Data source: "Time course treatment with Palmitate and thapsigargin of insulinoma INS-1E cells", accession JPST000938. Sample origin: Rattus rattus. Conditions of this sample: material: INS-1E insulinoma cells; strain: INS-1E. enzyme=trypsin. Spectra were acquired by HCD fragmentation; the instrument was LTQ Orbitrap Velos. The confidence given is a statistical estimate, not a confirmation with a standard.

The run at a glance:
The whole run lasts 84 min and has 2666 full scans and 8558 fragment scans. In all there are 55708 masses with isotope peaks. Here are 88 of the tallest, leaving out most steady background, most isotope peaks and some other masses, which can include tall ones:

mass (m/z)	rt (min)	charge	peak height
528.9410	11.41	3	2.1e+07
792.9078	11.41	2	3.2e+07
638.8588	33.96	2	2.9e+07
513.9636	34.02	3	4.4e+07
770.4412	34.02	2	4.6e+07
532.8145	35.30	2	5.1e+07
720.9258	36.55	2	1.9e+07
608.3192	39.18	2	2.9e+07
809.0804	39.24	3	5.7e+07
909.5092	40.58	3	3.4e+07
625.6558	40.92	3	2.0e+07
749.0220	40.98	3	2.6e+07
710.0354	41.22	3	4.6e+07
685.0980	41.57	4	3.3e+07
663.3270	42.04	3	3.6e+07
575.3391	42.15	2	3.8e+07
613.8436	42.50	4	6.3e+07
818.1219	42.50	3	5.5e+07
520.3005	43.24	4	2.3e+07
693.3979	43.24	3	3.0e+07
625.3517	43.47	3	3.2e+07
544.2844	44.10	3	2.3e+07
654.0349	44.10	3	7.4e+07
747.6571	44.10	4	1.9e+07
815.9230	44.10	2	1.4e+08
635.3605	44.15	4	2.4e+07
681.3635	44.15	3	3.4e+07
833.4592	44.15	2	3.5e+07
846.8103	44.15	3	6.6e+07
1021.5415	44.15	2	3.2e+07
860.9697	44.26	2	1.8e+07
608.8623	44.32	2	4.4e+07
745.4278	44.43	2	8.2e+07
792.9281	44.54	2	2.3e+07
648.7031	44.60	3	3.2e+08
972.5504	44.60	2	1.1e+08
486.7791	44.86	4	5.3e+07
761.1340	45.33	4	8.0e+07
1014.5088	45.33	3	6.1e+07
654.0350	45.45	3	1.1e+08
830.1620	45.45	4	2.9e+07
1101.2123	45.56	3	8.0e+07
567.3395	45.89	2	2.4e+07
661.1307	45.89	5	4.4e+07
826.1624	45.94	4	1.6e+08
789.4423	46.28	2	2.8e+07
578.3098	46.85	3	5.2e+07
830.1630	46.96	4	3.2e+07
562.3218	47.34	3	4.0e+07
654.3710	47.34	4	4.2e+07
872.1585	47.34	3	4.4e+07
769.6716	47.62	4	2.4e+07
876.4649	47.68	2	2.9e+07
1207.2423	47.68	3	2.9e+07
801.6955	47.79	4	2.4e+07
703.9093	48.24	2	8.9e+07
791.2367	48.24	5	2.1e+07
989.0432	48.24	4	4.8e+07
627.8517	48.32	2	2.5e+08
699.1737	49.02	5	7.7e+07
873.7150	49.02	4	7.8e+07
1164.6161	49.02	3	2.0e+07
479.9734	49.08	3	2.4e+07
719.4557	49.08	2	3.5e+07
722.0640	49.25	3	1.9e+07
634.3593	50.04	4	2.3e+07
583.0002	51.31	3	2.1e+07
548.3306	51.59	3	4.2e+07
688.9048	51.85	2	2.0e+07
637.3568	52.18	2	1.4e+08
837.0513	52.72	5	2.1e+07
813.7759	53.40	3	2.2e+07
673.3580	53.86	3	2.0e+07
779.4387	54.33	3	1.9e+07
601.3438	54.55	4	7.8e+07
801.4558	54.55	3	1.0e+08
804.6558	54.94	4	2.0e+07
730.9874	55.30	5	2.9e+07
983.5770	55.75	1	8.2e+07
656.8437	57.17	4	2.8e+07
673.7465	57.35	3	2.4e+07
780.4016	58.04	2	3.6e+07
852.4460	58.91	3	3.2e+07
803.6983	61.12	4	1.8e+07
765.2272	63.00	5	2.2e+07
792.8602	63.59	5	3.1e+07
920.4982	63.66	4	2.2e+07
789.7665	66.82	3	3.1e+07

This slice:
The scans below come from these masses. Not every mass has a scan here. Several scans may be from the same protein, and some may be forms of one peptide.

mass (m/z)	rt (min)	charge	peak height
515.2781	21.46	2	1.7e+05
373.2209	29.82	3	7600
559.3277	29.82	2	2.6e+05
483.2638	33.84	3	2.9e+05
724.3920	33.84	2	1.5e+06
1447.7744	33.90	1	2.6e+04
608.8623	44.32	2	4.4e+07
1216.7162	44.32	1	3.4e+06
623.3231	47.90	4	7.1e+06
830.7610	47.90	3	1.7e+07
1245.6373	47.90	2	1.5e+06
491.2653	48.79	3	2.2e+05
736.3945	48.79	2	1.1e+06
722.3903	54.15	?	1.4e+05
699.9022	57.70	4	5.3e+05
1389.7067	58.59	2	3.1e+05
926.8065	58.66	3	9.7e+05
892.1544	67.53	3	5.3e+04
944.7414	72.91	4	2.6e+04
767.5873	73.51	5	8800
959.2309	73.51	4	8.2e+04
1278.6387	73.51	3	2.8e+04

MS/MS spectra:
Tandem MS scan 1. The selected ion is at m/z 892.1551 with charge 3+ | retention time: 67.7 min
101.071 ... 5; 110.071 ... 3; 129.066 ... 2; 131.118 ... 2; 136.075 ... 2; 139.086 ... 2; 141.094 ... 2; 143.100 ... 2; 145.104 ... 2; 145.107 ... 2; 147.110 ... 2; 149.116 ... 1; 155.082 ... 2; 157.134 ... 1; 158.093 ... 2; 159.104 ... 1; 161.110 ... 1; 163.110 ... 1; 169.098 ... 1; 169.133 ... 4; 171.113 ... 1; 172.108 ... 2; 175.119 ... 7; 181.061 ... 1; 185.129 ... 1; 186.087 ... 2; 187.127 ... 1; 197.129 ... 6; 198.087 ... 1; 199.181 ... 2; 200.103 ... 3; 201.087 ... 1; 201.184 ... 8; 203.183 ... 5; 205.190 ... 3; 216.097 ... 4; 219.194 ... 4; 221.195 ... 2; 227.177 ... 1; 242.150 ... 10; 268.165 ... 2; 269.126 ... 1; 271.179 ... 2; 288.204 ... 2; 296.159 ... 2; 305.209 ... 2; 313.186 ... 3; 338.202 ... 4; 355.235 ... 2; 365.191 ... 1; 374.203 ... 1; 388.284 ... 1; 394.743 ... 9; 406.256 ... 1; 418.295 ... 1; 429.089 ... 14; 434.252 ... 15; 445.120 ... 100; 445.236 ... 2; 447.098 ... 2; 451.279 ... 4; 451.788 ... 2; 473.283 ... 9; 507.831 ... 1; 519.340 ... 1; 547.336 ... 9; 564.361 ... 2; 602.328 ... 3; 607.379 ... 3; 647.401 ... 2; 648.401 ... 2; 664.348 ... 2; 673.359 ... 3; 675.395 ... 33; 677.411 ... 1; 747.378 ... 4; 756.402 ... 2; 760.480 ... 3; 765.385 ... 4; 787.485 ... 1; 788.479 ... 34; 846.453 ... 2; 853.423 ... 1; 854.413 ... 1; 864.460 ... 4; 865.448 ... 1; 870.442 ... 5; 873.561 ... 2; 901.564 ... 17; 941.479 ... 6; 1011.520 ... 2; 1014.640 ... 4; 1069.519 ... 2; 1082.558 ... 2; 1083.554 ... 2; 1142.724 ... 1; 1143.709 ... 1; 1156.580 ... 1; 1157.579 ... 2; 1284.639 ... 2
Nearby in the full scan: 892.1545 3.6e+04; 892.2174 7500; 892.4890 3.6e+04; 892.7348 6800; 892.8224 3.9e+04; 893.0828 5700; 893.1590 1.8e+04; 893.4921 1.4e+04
Plausible peptides: {"[iTRAQ8plex]-ELQLILQALGASQANM[Oxidation]AEGQLR": "99%"}
What each peak is: [(101.07, "immonium Q"), (158.09, "y1-NH3"), (175.12, "y1"), (198.09, "internal GAS-H2O"), (216.10, "internal GAS"), (242.15, "internal ALG"), (271.18, "y2-NH3"), (288.20, "y2"), (305.21, "intact tag"), (313.19, "internal LQA"), (355.24, "internal LQL"), (406.26, "a1"), (434.25, "b1"), (473.28, "y4"), (519.34, "a2"), (547.34, "b2"), (602.33, "y5"), (647.40, "a3"), (673.36, "y6"), (675.40, "b3"), (756.40, "y7-CH4SO"), (760.48, "a4"), (788.48, "b4"), (870.44, "y8-CH4SO"), (873.56, "a5"), (901.56, "b5"), (941.48, "y9-CH4SO"), (1014.64, "b6"), (1142.72, "b7"), (1143.71, "b7 iso1"), (1156.58, "y11-CH4SO"), (1157.58, "y11-CH4SO iso1"), (1284.64, "y13-CH4SO")]

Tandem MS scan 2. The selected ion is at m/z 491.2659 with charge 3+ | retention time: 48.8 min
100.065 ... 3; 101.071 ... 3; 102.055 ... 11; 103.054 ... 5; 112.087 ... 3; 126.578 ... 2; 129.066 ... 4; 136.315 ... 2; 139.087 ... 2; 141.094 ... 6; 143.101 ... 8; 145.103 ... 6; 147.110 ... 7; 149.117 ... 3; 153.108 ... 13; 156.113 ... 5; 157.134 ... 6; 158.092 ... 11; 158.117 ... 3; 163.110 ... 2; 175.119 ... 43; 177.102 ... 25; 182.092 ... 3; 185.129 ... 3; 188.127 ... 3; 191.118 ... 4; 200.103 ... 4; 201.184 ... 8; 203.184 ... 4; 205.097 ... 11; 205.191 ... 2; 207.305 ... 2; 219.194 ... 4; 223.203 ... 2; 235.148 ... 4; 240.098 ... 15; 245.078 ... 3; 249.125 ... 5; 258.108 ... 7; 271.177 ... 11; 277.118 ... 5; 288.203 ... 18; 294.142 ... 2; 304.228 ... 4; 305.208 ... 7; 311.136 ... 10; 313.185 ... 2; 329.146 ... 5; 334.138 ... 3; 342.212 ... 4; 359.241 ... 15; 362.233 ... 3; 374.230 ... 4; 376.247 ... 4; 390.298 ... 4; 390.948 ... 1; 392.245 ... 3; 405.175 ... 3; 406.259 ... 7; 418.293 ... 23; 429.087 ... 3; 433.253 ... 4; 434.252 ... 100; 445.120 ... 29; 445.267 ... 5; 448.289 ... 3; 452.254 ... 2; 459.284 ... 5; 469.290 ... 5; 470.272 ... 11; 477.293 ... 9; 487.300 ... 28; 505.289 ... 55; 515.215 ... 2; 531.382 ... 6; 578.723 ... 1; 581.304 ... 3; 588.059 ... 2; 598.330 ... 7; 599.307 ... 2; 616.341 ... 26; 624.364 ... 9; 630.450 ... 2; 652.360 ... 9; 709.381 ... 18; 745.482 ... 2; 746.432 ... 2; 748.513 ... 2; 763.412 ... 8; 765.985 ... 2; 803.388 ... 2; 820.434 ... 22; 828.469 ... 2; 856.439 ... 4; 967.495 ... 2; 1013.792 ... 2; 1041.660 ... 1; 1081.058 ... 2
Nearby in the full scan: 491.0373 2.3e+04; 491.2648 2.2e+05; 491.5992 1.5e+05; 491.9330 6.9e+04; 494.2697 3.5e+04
Plausible peptides: {"[iTRAQ8plex]-EAFGFEQAIR": "99%"}
What each peak is: [(101.07, "immonium Q"), (102.06, "immonium E"), (112.09, "immonium R-NH3"), (157.13, "internal AI-CO"), (158.09, "y1-NH3"), (175.12, "y1"), (177.10, "internal FG-CO"), (185.13, "internal AI"), (200.10, "internal QA"), (205.10, "internal FG"), (240.10, "internal EQ-H2O"), (249.13, "internal FE-CO"), (258.11, "internal EQ"), (271.18, "y2-NH3"), (277.12, "internal FE"), (288.20, "y2"), (305.21, "intact tag"), (311.14, "internal EQA-H2O"), (313.19, "internal QAI"), (329.15, "internal EQA"), (334.14, "internal GFE"), (342.21, "y3-NH3"), (359.24, "y3"), (405.18, "internal FEQ"), (406.26, "a1"), (434.25, "b1"), (469.29, "y4-H2O"), (470.27, "y4-NH3"), (477.29, "a2"), (487.30, "y4"), (505.29, "b2"), (598.33, "y5-H2O"), (599.31, "y5-NH3"), (616.34, "y5"), (624.36, "a3"), (652.36, "b3"), (709.38, "b4"), (763.41, "y6"), (820.43, "y7"), (967.50, "y8")]

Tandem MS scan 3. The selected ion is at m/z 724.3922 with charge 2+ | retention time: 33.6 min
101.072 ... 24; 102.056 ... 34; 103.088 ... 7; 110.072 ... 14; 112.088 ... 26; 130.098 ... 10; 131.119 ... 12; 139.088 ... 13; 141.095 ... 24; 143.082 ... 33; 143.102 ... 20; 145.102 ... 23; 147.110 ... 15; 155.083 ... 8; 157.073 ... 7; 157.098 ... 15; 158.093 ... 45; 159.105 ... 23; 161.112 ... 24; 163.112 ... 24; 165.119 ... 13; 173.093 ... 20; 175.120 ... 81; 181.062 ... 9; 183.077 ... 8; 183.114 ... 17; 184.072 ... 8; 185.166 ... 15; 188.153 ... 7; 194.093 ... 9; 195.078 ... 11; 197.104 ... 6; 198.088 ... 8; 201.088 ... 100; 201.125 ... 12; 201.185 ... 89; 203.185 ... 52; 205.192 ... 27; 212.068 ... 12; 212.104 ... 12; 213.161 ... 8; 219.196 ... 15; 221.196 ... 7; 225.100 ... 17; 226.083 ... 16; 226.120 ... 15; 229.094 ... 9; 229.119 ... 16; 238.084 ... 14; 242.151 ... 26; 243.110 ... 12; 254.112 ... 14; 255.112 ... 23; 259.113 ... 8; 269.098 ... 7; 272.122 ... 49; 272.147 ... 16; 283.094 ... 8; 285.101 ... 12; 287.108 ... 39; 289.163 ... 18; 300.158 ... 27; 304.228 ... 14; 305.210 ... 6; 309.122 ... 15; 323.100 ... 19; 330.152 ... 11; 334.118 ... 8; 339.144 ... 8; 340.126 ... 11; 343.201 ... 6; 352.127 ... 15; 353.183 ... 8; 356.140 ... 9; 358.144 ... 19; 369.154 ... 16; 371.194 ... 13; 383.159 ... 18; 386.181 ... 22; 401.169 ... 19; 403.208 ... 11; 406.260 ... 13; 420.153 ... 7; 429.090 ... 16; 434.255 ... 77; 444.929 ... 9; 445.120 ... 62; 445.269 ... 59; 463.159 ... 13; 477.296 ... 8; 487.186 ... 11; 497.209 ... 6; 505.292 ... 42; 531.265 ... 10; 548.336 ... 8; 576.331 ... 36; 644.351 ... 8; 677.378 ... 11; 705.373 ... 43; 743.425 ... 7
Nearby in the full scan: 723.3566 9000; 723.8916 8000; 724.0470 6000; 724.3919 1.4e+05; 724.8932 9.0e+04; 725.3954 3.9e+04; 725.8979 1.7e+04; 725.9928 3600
Plausible peptides: {"[iTRAQ8plex]-EAAEVLQNNR": "99%"}
What each peak is: [(101.07, "immonium Q"), (102.06, "immonium E"), (112.09, "immonium R-NH3"), (158.09, "y1-NH3"), (175.12, "y1"), (254.11, "internal AAE-H2O"), (272.12, "internal AAE"), (289.16, "y2"), (300.16, "internal AEV"), (305.21, "intact tag"), (371.19, "internal AAEV"), (386.18, "y3-NH3"), (403.21, "y3"), (406.26, "a1"), (434.26, "b1"), (477.30, "a2"), (505.29, "b2"), (531.27, "y4"), (548.34, "a3"), (576.33, "b3"), (644.35, "y5"), (677.38, "a4"), (705.37, "b4"), (743.43, "y6")]

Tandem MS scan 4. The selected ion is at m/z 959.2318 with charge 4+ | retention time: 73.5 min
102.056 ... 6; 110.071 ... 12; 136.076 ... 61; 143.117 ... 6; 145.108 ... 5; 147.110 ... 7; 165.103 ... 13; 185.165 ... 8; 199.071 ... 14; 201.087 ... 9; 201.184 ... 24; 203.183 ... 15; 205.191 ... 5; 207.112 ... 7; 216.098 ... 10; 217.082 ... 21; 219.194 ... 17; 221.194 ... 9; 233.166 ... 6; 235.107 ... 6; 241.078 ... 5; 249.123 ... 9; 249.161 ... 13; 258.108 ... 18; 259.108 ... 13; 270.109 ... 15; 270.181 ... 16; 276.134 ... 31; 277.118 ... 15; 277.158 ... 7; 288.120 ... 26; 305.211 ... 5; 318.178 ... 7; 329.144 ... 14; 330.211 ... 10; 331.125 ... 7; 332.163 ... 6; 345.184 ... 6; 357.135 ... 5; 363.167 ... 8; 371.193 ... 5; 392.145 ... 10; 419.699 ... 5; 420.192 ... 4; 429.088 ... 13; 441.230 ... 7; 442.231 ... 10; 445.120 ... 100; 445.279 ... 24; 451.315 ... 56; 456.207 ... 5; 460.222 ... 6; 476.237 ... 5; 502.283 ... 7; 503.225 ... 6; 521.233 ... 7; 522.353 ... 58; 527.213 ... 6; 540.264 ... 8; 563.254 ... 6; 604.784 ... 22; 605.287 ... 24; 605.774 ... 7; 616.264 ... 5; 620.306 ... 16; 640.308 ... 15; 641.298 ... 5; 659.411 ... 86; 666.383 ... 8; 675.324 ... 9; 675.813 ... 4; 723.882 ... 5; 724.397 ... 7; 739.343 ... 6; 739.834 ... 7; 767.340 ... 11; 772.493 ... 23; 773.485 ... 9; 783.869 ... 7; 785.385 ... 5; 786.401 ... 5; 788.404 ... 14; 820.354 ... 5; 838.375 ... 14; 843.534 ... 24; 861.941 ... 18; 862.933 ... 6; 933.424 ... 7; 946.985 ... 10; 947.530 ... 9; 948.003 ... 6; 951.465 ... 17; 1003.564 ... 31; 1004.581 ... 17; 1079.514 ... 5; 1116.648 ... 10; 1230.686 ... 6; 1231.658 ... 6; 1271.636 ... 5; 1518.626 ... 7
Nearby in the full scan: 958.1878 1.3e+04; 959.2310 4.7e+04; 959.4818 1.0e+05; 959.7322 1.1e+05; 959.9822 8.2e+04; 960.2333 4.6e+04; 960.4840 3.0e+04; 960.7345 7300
Plausible peptides: {"FQSSAVM[Oxidation]ALQEASEAYLVGLFEDTNLC[Carbamidomethyl]AIHAK[iTRAQ8plex]": "99%"}
What each peak is: [(102.06, "immonium E"), (110.07, "immonium H"), (136.08, "immonium Y"), (199.07, "internal SE-H2O"), (201.09, "internal EA"), (207.11, "internal AY-CO"), (216.10, "internal QS"), (217.08, "internal SE"), (235.11, "internal AY"), (249.12, "internal FE-CO"), (249.16, "internal YL-CO"), (258.11, "internal QE"), (259.11, "b2-NH3"), (270.11, "internal EAS-H2O"), (270.18, "internal LVG"), (276.13, "b2"), (277.12, "internal FE"), (277.16, "internal YL"), (288.12, "internal EAS"), (305.21, "intact tag"), (318.18, "internal GLF"), (329.14, "internal QEA"), (330.21, "y3^2"), (331.13, "internal DTN"), (332.16, "internal M[Oxidation]AL"), (363.17, "b3"), (371.19, "internal LQE"), (392.15, "internal FED"), (442.23, "internal ALQE"), (451.32, "y1"), (460.22, "internal M[Oxidation]ALQ"), (502.28, "y6^2"), (503.23, "b5-H2O"), (521.23, "b5"), (522.35, "y2"), (620.31, "b6"), (659.41, "y3"), (666.38, "y9^2"), (723.88, "y10^2"), (739.34, "a7"), (767.34, "b7"), (772.49, "y4"), (773.49, "y4 iso1"), (788.40, "y11^2"), (820.35, "b8-H2O"), (838.38, "b8"), (843.53, "y5"), (861.94, "y12^2"), (946.99, "y14^2"), (951.47, "b9"), (1003.56, "y6"), (1004.58, "y6 iso1"), (1079.51, "b10"), (1116.65, "y7"), (1230.69, "y8")]

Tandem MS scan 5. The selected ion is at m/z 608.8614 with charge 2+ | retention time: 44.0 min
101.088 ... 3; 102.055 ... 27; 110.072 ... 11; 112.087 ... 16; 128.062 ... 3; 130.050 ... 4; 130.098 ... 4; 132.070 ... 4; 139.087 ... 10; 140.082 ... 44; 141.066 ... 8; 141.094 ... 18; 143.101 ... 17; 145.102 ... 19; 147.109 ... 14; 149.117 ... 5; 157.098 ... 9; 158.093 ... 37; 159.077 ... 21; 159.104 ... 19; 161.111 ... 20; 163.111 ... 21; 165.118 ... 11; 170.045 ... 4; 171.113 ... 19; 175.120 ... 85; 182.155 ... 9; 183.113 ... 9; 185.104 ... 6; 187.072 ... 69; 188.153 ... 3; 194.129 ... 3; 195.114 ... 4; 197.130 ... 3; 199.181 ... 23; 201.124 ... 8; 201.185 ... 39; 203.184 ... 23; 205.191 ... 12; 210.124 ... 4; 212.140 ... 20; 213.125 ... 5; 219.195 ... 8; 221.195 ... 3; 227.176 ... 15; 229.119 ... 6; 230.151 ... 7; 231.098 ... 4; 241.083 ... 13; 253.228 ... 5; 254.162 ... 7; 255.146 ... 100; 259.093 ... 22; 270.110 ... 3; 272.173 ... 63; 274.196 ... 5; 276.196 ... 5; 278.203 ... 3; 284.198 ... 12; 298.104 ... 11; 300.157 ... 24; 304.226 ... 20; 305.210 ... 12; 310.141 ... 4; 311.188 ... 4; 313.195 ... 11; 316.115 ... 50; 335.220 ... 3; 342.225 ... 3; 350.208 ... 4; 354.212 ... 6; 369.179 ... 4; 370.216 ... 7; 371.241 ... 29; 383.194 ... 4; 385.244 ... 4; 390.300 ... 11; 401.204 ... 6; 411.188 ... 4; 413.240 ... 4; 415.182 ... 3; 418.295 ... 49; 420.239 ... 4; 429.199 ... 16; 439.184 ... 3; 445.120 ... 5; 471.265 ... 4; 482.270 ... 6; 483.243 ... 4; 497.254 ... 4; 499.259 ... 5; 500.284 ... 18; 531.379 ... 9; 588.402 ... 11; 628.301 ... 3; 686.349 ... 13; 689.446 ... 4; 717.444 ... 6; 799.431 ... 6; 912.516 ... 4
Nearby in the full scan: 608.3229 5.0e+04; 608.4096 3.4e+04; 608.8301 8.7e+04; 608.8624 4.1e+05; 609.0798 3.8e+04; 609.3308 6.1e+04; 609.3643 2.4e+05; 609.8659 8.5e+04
Plausible peptides: {"[iTRAQ8plex]-LLGEEVPR": "99%"}
What each peak is: [(102.06, "immonium E"), (112.09, "immonium R-NH3"), (158.09, "y1-NH3"), (175.12, "y1"), (254.16, "y2-H2O"), (255.15, "y2-NH3"), (272.17, "y2"), (298.10, "internal GEE-H2O"), (300.16, "internal LGE"), (305.21, "intact tag"), (316.12, "internal GEE"), (354.21, "y3-NH3"), (371.24, "y3"), (390.30, "a1"), (415.18, "internal GEEV"), (418.30, "b1"), (429.20, "internal LGEE"), (482.27, "y4-H2O"), (500.28, "y4"), (531.38, "b2"), (588.40, "b3"), (686.35, "y6"), (689.45, "a4"), (717.44, "b4"), (799.43, "y7")]

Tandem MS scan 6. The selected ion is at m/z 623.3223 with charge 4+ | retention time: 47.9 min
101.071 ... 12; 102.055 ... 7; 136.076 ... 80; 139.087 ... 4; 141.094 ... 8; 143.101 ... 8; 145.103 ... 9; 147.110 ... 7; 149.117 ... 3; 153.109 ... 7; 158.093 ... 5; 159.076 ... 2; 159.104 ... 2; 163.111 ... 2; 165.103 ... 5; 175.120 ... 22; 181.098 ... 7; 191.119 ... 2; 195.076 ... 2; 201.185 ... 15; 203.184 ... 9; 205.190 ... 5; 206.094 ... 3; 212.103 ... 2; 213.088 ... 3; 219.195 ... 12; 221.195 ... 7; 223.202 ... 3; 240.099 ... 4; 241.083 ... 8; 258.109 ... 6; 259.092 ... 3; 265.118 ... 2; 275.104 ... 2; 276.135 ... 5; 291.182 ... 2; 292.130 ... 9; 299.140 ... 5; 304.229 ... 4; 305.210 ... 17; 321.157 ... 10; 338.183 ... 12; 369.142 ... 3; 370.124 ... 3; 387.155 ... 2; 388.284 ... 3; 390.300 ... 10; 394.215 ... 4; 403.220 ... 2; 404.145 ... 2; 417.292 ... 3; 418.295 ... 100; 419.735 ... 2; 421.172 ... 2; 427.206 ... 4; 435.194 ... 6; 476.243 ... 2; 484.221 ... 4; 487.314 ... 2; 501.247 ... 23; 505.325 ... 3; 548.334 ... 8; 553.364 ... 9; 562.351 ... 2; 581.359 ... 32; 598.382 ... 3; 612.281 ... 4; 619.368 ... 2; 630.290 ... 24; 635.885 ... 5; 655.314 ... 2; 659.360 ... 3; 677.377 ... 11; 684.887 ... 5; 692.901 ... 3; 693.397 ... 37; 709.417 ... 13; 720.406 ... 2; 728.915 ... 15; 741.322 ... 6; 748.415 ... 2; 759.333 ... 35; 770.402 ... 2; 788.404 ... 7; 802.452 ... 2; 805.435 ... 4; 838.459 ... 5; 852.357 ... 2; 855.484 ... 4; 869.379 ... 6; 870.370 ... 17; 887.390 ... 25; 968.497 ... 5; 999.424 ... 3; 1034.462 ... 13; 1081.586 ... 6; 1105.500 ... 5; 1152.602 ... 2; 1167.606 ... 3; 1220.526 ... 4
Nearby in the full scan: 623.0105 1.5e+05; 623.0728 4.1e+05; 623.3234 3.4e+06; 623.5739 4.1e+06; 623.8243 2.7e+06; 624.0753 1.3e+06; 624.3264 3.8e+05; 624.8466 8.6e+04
Plausible peptides: {"[iTRAQ8plex]-LYQEK[iTRAQ8plex]DAFQEEYYR": "99%"}
What each peak is: [(101.07, "immonium Q"), (102.06, "immonium E"), (136.08, "immonium Y"), (158.09, "y1-NH3"), (175.12, "y1"), (240.10, "internal QE-H2O"), (241.08, "internal EE-H2O"), (258.11, "internal QE"), (259.09, "internal EE"), (276.14, "internal FQ"), (292.13, "internal YQ"), (305.21, "intact tag"), (321.16, "y2-NH3"), (338.18, "y2"), (369.14, "internal QEE-H2O"), (387.16, "internal QEE"), (390.30, "a1"), (418.30, "b1"), (421.17, "internal YQE"), (435.19, "y6-H2O^2"), (484.22, "y3-NH3"), (501.25, "y3"), (548.33, "internal K[iTRAQ8plex]D"), (553.36, "a2"), (562.35, "internal EK[iTRAQ8plex]"), (581.36, "b2"), (612.28, "y4-H2O"), (619.37, "internal K[iTRAQ8plex]DA"), (630.29, "y4"), (635.89, "b5^2"), (659.36, "internal EK[iTRAQ8plex]D-H2O"), (677.38, "internal EK[iTRAQ8plex]D"), (684.89, "b6-NH3^2"), (693.40, "b6^2"), (709.42, "b3"), (720.41, "b7-NH3^2"), (728.92, "b7^2"), (741.32, "y5-H2O"), (748.42, "internal EK[iTRAQ8plex]DA"), (759.33, "y5"), (802.45, "b8^2"), (805.44, "internal QEK[iTRAQ8plex]D"), (838.46, "b4"), (869.38, "y6-H2O"), (870.37, "y6-NH3"), (887.39, "y6"), (1034.46, "y7"), (1105.50, "y8"), (1220.53, "y9")]

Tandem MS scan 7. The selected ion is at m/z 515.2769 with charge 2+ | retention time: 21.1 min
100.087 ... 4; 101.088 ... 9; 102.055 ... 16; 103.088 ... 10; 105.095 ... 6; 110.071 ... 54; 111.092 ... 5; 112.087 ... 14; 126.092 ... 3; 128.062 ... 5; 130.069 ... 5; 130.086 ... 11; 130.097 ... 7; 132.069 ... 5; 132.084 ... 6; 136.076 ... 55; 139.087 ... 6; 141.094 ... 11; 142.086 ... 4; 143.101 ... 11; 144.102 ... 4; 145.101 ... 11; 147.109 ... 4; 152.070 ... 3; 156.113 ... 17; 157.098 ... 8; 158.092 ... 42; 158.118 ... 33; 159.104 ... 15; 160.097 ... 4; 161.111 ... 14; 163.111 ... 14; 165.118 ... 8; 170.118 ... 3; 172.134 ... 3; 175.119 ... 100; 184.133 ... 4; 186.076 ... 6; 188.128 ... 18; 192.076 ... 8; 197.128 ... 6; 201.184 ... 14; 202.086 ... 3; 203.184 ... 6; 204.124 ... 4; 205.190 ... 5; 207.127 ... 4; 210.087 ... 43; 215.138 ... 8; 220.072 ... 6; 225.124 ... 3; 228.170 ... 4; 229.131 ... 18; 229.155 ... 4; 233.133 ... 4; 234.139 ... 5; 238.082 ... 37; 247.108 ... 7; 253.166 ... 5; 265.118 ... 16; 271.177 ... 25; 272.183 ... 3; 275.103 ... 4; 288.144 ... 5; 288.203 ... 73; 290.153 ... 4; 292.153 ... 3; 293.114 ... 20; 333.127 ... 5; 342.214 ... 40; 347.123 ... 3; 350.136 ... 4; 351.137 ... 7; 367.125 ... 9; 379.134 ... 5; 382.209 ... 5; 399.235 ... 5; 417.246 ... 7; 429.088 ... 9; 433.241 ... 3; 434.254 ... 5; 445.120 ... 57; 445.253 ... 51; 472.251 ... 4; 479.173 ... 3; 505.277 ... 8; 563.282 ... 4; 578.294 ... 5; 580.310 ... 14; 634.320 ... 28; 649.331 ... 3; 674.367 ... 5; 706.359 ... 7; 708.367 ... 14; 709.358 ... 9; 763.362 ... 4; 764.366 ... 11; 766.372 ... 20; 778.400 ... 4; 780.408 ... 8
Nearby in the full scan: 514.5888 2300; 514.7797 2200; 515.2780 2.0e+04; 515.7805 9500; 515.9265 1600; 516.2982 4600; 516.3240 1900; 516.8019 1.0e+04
Plausible peptides: no reliable match

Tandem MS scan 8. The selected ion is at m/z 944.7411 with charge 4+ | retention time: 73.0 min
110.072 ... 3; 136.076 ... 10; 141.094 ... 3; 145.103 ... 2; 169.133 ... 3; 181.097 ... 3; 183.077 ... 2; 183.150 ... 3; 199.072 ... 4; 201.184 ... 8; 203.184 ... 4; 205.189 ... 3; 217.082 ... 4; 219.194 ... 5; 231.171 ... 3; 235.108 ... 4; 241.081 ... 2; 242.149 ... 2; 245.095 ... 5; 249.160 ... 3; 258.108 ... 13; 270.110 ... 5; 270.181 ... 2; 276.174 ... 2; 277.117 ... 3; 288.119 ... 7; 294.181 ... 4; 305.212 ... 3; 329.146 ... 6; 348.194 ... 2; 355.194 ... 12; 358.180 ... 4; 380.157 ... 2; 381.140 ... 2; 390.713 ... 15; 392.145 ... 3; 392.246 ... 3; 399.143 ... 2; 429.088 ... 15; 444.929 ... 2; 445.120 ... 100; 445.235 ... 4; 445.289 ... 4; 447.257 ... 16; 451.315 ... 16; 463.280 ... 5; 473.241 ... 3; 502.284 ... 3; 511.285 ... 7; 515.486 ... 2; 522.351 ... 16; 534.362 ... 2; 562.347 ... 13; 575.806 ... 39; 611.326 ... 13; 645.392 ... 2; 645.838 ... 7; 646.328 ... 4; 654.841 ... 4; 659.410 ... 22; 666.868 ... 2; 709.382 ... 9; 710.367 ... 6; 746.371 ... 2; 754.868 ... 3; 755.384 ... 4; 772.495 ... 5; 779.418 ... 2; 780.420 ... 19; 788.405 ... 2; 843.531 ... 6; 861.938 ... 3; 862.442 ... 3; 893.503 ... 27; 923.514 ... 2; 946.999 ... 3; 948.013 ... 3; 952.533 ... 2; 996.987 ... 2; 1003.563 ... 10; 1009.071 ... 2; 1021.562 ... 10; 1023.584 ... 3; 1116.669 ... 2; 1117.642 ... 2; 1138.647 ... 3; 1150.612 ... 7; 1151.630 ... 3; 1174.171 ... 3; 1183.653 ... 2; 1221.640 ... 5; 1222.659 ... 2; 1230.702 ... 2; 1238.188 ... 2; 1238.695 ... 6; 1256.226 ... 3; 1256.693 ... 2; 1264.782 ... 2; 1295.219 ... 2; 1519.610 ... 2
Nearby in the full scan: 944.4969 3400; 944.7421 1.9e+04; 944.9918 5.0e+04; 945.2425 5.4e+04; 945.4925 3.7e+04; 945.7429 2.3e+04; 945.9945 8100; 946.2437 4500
Relative to scan 4, this peptide measures about 57.96 Da lighter. The peaks in common include scan 4's y3, y4, y5, y6, y6^2, y11^2, y12^2 and y14^2. Shifted by that mass: that scan's b5 to 463.28 (b2 here), b6 to 562.35 (b3 here), b7 to 709.38 (b4 here), b8 to 780.42 (b5 here), b9 to 893.50 (b6 here).
Plausible peptides: {"[iTRAQ8plex]-SAVM[Oxidation]ALQEASEAYLVGLFEDTNLC[Carbamidomethyl]AIHAK[iTRAQ8plex]": "99%"}
What each peak is: [(110.07, "immonium H"), (136.08, "immonium Y"), (270.11, "internal EAS-H2O"), (270.18, "internal LVG"), (288.12, "internal EAS"), (305.21, "intact tag"), (329.15, "internal QEA"), (348.19, "internal AYL"), (392.15, "internal FED"), (392.25, "b1"), (447.26, "internal AYLV"), (451.32, "y1"), (463.28, "b2"), (502.28, "y6^2"), (522.35, "y2"), (562.35, "b3"), (645.39, "b4-CH4SO"), (659.41, "y3"), (709.38, "b4"), (772.50, "y4"), (780.42, "b5"), (788.41, "y11^2"), (843.53, "y5"), (861.94, "y12^2"), (862.44, "y12^2 iso1"), (893.50, "b6"), (947.00, "y14^2"), (1003.56, "y6"), (1021.56, "b7"), (1150.61, "b8"), (1151.63, "b8 iso1"), (1221.64, "b9"), (1222.66, "b9 iso1")]

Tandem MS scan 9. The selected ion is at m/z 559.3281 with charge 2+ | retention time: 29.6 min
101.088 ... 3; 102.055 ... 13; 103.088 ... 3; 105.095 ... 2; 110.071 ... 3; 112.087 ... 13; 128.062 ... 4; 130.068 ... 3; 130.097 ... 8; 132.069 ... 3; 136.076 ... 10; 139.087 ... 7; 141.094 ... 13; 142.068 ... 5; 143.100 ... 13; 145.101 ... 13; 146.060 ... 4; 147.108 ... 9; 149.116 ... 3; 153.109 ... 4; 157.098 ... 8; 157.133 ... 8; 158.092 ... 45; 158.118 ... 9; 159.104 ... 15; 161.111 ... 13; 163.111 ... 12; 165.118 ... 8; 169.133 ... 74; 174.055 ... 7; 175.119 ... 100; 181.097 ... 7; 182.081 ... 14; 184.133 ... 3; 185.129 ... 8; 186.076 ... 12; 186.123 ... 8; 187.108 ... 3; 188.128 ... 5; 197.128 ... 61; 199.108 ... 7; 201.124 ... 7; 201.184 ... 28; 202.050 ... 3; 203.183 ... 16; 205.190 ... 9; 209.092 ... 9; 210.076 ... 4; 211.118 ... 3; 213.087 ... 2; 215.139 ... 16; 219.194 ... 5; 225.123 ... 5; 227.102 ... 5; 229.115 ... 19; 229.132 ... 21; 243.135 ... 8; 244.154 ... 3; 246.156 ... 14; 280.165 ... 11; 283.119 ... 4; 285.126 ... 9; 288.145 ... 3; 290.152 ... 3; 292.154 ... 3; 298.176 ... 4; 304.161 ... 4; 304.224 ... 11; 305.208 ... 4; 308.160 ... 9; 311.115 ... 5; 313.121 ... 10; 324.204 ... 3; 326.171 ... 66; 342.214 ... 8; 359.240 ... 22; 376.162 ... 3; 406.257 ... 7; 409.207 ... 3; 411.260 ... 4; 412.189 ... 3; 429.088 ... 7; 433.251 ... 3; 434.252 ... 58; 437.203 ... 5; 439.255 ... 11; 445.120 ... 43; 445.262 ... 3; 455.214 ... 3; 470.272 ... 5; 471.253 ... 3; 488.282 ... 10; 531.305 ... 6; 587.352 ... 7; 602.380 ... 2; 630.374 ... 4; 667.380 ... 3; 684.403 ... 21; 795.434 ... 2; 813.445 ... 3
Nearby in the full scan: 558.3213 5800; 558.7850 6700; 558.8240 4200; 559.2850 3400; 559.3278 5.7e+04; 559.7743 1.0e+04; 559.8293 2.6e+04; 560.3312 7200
Plausible peptides: {"[iTRAQ8plex]-EPVELAR": "99%"}
What each peak is: [(102.06, "immonium E"), (112.09, "immonium R-NH3"), (158.09, "y1-NH3"), (175.12, "y1"), (229.13, "y2-NH3"), (246.16, "y2"), (305.21, "intact tag"), (308.16, "internal PVE-H2O"), (326.17, "internal PVE"), (342.21, "y3-NH3"), (359.24, "y3"), (406.26, "a1"), (434.25, "b1"), (439.26, "internal PVEL"), (470.27, "y4-H2O"), (471.25, "y4-NH3"), (488.28, "y4"), (531.31, "b2"), (587.35, "y5"), (602.38, "a3"), (630.37, "b3"), (667.38, "y6-NH3"), (684.40, "y6")]

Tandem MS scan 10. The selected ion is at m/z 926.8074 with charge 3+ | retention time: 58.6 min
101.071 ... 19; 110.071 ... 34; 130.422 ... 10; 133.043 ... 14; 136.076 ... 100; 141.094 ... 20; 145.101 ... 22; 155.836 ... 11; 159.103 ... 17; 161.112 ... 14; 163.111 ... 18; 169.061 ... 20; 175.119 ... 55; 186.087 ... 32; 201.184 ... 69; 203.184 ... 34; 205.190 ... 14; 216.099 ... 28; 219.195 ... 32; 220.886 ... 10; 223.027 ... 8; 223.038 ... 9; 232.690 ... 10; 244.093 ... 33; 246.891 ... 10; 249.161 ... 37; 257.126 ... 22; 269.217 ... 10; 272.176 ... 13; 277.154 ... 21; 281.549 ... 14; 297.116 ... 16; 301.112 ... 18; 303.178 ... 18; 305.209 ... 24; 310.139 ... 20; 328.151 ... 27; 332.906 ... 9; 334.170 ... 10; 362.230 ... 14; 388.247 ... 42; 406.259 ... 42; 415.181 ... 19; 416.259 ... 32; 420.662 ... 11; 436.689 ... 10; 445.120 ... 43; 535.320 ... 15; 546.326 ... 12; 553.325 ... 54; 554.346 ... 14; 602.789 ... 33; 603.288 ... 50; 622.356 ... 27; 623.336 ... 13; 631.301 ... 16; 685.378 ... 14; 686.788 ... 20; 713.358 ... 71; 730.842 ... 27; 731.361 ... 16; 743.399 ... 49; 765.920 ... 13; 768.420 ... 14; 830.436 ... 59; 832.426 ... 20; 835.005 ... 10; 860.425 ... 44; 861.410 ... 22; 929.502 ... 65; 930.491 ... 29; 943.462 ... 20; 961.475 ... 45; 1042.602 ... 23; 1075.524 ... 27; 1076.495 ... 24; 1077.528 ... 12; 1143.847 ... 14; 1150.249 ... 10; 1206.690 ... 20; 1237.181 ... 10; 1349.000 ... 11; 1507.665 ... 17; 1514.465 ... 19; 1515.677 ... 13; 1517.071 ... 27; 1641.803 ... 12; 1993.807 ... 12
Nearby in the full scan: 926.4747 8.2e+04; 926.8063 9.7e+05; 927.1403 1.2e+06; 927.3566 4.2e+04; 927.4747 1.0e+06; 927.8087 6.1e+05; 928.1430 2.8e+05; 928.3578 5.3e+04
Plausible peptides: {"[iTRAQ8plex]-TFC[Carbamidomethyl]FTNEGQALYLVSPTEIQR": "99%"}
What each peak is: [(101.07, "immonium Q"), (133.04, "immonium C(cam)"), (136.08, "immonium Y"), (175.12, "y1"), (257.13, "internal GQA"), (301.11, "internal NEG"), (303.18, "y2"), (305.21, "intact tag"), (310.14, "internal PTE-H2O"), (328.15, "internal PTE"), (406.26, "b1"), (415.18, "internal SPTE"), (416.26, "y3"), (535.32, "b2-H2O"), (553.33, "b2"), (713.36, "b3"), (743.40, "y6"), (830.44, "y7"), (832.43, "a4"), (860.43, "b4"), (929.50, "y8"), (930.49, "y8 iso1"), (943.46, "b5-H2O"), (961.48, "b5"), (1042.60, "y9"), (1075.52, "b6")]

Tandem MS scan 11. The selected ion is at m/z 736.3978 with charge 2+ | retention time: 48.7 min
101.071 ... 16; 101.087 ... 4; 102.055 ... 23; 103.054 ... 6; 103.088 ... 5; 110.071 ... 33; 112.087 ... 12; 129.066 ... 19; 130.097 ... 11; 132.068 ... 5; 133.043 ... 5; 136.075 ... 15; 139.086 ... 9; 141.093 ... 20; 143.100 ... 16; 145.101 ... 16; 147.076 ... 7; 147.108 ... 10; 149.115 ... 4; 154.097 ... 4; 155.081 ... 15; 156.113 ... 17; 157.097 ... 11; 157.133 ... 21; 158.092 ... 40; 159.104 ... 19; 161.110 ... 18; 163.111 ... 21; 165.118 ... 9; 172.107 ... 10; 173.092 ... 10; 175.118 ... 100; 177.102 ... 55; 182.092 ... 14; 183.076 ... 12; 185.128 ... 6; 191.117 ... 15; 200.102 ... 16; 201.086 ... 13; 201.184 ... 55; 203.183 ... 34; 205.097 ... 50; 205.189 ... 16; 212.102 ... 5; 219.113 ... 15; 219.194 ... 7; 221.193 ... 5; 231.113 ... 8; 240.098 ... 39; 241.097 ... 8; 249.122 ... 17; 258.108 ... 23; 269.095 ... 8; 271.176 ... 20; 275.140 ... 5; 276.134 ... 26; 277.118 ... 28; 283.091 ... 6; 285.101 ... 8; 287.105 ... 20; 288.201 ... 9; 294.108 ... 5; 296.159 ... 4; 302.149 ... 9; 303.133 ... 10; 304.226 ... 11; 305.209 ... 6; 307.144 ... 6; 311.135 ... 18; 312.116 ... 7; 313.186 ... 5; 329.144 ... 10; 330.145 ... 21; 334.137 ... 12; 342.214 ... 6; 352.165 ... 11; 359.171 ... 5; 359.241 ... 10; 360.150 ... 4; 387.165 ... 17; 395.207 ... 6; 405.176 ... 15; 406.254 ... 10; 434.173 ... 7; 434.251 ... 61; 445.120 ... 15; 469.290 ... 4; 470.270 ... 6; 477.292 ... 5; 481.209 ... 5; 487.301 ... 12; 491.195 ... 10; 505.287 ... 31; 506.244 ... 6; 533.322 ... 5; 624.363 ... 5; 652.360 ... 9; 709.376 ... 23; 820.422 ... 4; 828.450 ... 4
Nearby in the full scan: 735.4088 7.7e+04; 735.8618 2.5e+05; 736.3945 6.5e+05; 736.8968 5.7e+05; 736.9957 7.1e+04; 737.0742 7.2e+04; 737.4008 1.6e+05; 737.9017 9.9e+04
Same neutral mass as scan 2, in a different charge state and at about the same time. Shared peaks include scan 2's b2, b3, b4, y1, y2, y3, y4 and y7.
Plausible peptides: {"[iTRAQ8plex]-EAFGFEQAIR": "99%"}
What each peak is: [(101.07, "immonium Q"), (102.06, "immonium E"), (112.09, "immonium R-NH3"), (158.09, "y1-NH3"), (175.12, "y1"), (271.18, "y2-NH3"), (276.13, "internal AFG"), (288.20, "y2"), (305.21, "intact tag"), (311.14, "internal EQA-H2O"), (313.19, "internal QAI"), (329.14, "internal EQA"), (334.14, "internal GFE"), (342.21, "y3-NH3"), (352.17, "internal FGF"), (359.24, "y3"), (387.17, "internal FEQ-H2O"), (405.18, "internal FEQ"), (406.25, "a1"), (434.25, "b1"), (469.29, "y4-H2O"), (470.27, "y4-NH3"), (477.29, "a2"), (481.21, "internal FGFE"), (487.30, "y4"), (505.29, "b2"), (624.36, "a3"), (652.36, "b3"), (709.38, "b4"), (820.42, "y7")]

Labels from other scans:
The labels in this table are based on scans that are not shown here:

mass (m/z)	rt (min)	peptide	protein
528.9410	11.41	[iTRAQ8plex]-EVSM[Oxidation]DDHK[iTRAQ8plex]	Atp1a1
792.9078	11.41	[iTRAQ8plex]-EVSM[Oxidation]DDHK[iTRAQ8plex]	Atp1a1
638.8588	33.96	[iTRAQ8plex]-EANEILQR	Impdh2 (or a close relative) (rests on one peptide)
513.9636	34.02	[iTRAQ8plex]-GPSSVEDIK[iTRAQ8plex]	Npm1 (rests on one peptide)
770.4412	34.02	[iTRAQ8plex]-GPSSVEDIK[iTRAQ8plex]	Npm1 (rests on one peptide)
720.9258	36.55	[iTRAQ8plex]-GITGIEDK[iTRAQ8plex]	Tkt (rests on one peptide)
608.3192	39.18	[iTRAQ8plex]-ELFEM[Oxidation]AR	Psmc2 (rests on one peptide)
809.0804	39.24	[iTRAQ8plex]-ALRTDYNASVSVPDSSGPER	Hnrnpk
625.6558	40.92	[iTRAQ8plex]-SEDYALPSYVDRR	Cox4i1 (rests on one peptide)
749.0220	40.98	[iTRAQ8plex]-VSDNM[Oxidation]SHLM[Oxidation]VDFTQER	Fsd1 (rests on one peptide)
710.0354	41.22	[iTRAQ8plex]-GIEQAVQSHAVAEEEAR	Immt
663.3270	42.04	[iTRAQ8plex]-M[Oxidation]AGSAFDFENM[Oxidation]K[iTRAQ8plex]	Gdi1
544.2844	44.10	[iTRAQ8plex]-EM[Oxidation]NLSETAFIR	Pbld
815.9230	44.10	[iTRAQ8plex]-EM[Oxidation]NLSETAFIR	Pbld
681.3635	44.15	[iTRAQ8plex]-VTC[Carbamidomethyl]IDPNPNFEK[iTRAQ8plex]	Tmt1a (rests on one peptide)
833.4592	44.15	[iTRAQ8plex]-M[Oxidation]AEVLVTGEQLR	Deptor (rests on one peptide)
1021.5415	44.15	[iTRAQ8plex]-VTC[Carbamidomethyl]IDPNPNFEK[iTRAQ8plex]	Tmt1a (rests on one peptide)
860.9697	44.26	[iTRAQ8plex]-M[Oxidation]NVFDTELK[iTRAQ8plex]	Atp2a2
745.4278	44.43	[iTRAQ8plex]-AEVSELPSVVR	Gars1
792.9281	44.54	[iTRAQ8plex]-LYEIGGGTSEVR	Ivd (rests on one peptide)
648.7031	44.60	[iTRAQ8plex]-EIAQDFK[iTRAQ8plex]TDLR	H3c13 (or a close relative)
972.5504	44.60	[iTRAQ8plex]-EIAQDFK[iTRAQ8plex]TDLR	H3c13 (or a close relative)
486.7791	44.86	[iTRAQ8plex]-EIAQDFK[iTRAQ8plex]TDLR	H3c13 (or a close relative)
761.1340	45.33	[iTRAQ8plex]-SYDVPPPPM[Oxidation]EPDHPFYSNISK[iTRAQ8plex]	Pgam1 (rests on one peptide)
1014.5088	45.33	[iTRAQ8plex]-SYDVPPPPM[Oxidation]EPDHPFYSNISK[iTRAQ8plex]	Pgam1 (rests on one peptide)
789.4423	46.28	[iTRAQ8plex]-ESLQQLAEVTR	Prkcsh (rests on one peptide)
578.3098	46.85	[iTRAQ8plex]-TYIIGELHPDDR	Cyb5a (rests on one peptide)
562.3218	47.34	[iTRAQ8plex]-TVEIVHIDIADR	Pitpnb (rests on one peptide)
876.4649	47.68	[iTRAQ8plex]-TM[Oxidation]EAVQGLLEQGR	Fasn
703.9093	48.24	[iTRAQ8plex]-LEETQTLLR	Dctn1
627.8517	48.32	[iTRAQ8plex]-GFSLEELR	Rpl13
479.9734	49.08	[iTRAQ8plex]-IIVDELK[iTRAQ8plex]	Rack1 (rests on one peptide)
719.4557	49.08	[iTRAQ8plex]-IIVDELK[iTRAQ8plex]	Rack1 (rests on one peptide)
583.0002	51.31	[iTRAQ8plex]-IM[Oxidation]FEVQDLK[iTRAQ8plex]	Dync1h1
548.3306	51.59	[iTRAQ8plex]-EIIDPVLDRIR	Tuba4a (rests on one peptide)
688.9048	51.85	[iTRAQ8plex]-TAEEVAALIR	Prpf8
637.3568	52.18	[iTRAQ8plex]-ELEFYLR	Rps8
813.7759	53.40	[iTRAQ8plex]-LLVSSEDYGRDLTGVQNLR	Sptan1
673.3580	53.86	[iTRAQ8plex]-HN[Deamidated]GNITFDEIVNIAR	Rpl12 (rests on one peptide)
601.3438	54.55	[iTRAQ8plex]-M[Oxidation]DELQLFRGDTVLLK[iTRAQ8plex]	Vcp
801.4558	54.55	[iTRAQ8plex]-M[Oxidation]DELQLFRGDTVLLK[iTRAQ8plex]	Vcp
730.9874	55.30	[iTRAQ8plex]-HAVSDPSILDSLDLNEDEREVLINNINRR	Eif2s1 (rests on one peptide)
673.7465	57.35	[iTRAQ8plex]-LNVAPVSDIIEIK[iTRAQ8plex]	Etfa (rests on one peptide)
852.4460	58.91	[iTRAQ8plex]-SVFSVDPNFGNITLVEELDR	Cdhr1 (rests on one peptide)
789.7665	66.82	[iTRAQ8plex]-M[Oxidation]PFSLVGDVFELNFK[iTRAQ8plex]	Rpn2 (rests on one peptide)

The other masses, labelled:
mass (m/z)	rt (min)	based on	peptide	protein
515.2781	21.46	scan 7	unknown	-
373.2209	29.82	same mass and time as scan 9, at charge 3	[iTRAQ8plex]-EPVELAR	Sarm1
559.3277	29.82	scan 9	[iTRAQ8plex]-EPVELAR	Sarm1
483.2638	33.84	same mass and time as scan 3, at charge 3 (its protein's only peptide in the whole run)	[iTRAQ8plex]-EAAEVLQNNR	Ube2m (rests on one peptide)
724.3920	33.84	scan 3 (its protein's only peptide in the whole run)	[iTRAQ8plex]-EAAEVLQNNR	Ube2m (rests on one peptide)
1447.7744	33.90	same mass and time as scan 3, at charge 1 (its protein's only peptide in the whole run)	[iTRAQ8plex]-EAAEVLQNNR	Ube2m (rests on one peptide)
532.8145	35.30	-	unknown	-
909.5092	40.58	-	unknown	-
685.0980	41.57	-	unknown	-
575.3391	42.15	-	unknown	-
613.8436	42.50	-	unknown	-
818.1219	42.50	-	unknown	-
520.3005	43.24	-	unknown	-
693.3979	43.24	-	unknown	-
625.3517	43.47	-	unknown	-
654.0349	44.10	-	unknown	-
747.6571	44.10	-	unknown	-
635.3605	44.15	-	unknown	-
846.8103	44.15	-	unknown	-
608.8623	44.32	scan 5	[iTRAQ8plex]-LLGEEVPR	Sarm1
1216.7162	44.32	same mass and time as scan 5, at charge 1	[iTRAQ8plex]-LLGEEVPR	Sarm1
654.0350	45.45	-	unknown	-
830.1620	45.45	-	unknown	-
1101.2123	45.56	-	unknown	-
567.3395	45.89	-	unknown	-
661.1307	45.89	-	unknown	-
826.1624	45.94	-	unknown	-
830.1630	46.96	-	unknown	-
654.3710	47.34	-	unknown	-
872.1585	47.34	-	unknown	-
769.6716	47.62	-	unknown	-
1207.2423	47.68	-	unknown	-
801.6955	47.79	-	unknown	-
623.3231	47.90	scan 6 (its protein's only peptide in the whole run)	[iTRAQ8plex]-LYQEK[iTRAQ8plex]DAFQEEYYR	Agpat4 (rests on one peptide)
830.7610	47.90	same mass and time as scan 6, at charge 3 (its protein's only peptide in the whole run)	[iTRAQ8plex]-LYQEK[iTRAQ8plex]DAFQEEYYR	Agpat4 (rests on one peptide)
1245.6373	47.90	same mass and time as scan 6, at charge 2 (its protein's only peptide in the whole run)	[iTRAQ8plex]-LYQEK[iTRAQ8plex]DAFQEEYYR	Agpat4 (rests on one peptide)
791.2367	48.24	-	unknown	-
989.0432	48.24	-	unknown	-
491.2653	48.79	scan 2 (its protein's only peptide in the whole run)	[iTRAQ8plex]-EAFGFEQAIR	Kdm5a (rests on one peptide)
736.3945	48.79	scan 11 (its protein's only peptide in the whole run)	[iTRAQ8plex]-EAFGFEQAIR	Kdm5a (rests on one peptide)
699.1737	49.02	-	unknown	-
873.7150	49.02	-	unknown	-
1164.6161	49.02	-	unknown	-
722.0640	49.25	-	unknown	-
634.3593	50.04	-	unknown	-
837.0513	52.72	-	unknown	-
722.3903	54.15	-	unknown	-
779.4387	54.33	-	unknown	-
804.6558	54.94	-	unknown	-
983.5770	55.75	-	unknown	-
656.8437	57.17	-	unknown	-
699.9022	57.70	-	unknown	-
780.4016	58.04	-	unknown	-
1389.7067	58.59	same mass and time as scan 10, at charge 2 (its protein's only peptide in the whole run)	[iTRAQ8plex]-TFC[Carbamidomethyl]FTNEGQALYLVSPTEIQR	Stxbp5l (rests on one peptide)
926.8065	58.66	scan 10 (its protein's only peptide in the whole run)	[iTRAQ8plex]-TFC[Carbamidomethyl]FTNEGQALYLVSPTEIQR	Stxbp5l (rests on one peptide)
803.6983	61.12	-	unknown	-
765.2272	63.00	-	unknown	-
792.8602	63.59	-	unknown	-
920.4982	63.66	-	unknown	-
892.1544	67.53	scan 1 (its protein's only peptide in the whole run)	[iTRAQ8plex]-ELQLILQALGASQANM[Oxidation]AEGQLR	Gatb (rests on one peptide)
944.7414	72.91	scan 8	[iTRAQ8plex]-SAVM[Oxidation]ALQEASEAYLVGLFEDTNLC[Carbamidomethyl]AIHAK[iTRAQ8plex]	H3c13
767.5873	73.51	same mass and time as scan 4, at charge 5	FQSSAVM[Oxidation]ALQEASEAYLVGLFEDTNLC[Carbamidomethyl]AIHAK[iTRAQ8plex]	H3c13
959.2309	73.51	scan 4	FQSSAVM[Oxidation]ALQEASEAYLVGLFEDTNLC[Carbamidomethyl]AIHAK[iTRAQ8plex]	H3c13
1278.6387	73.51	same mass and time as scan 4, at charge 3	FQSSAVM[Oxidation]ALQEASEAYLVGLFEDTNLC[Carbamidomethyl]AIHAK[iTRAQ8plex]	H3c13

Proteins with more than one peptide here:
- Scans 4 and 8: 2 peptides of Histone H3 (H3c13, A6KLN8, Rattus norvegicus). These scans cover residues 85-116 of its 136 residues.
- Scans 5 and 9: 2 peptides of NAD(+) hydrolase SARM1 (Sarm1, D3ZUM2, Rattus norvegicus). These scans cover residues 176-182 and 396-403 of its 724 residues.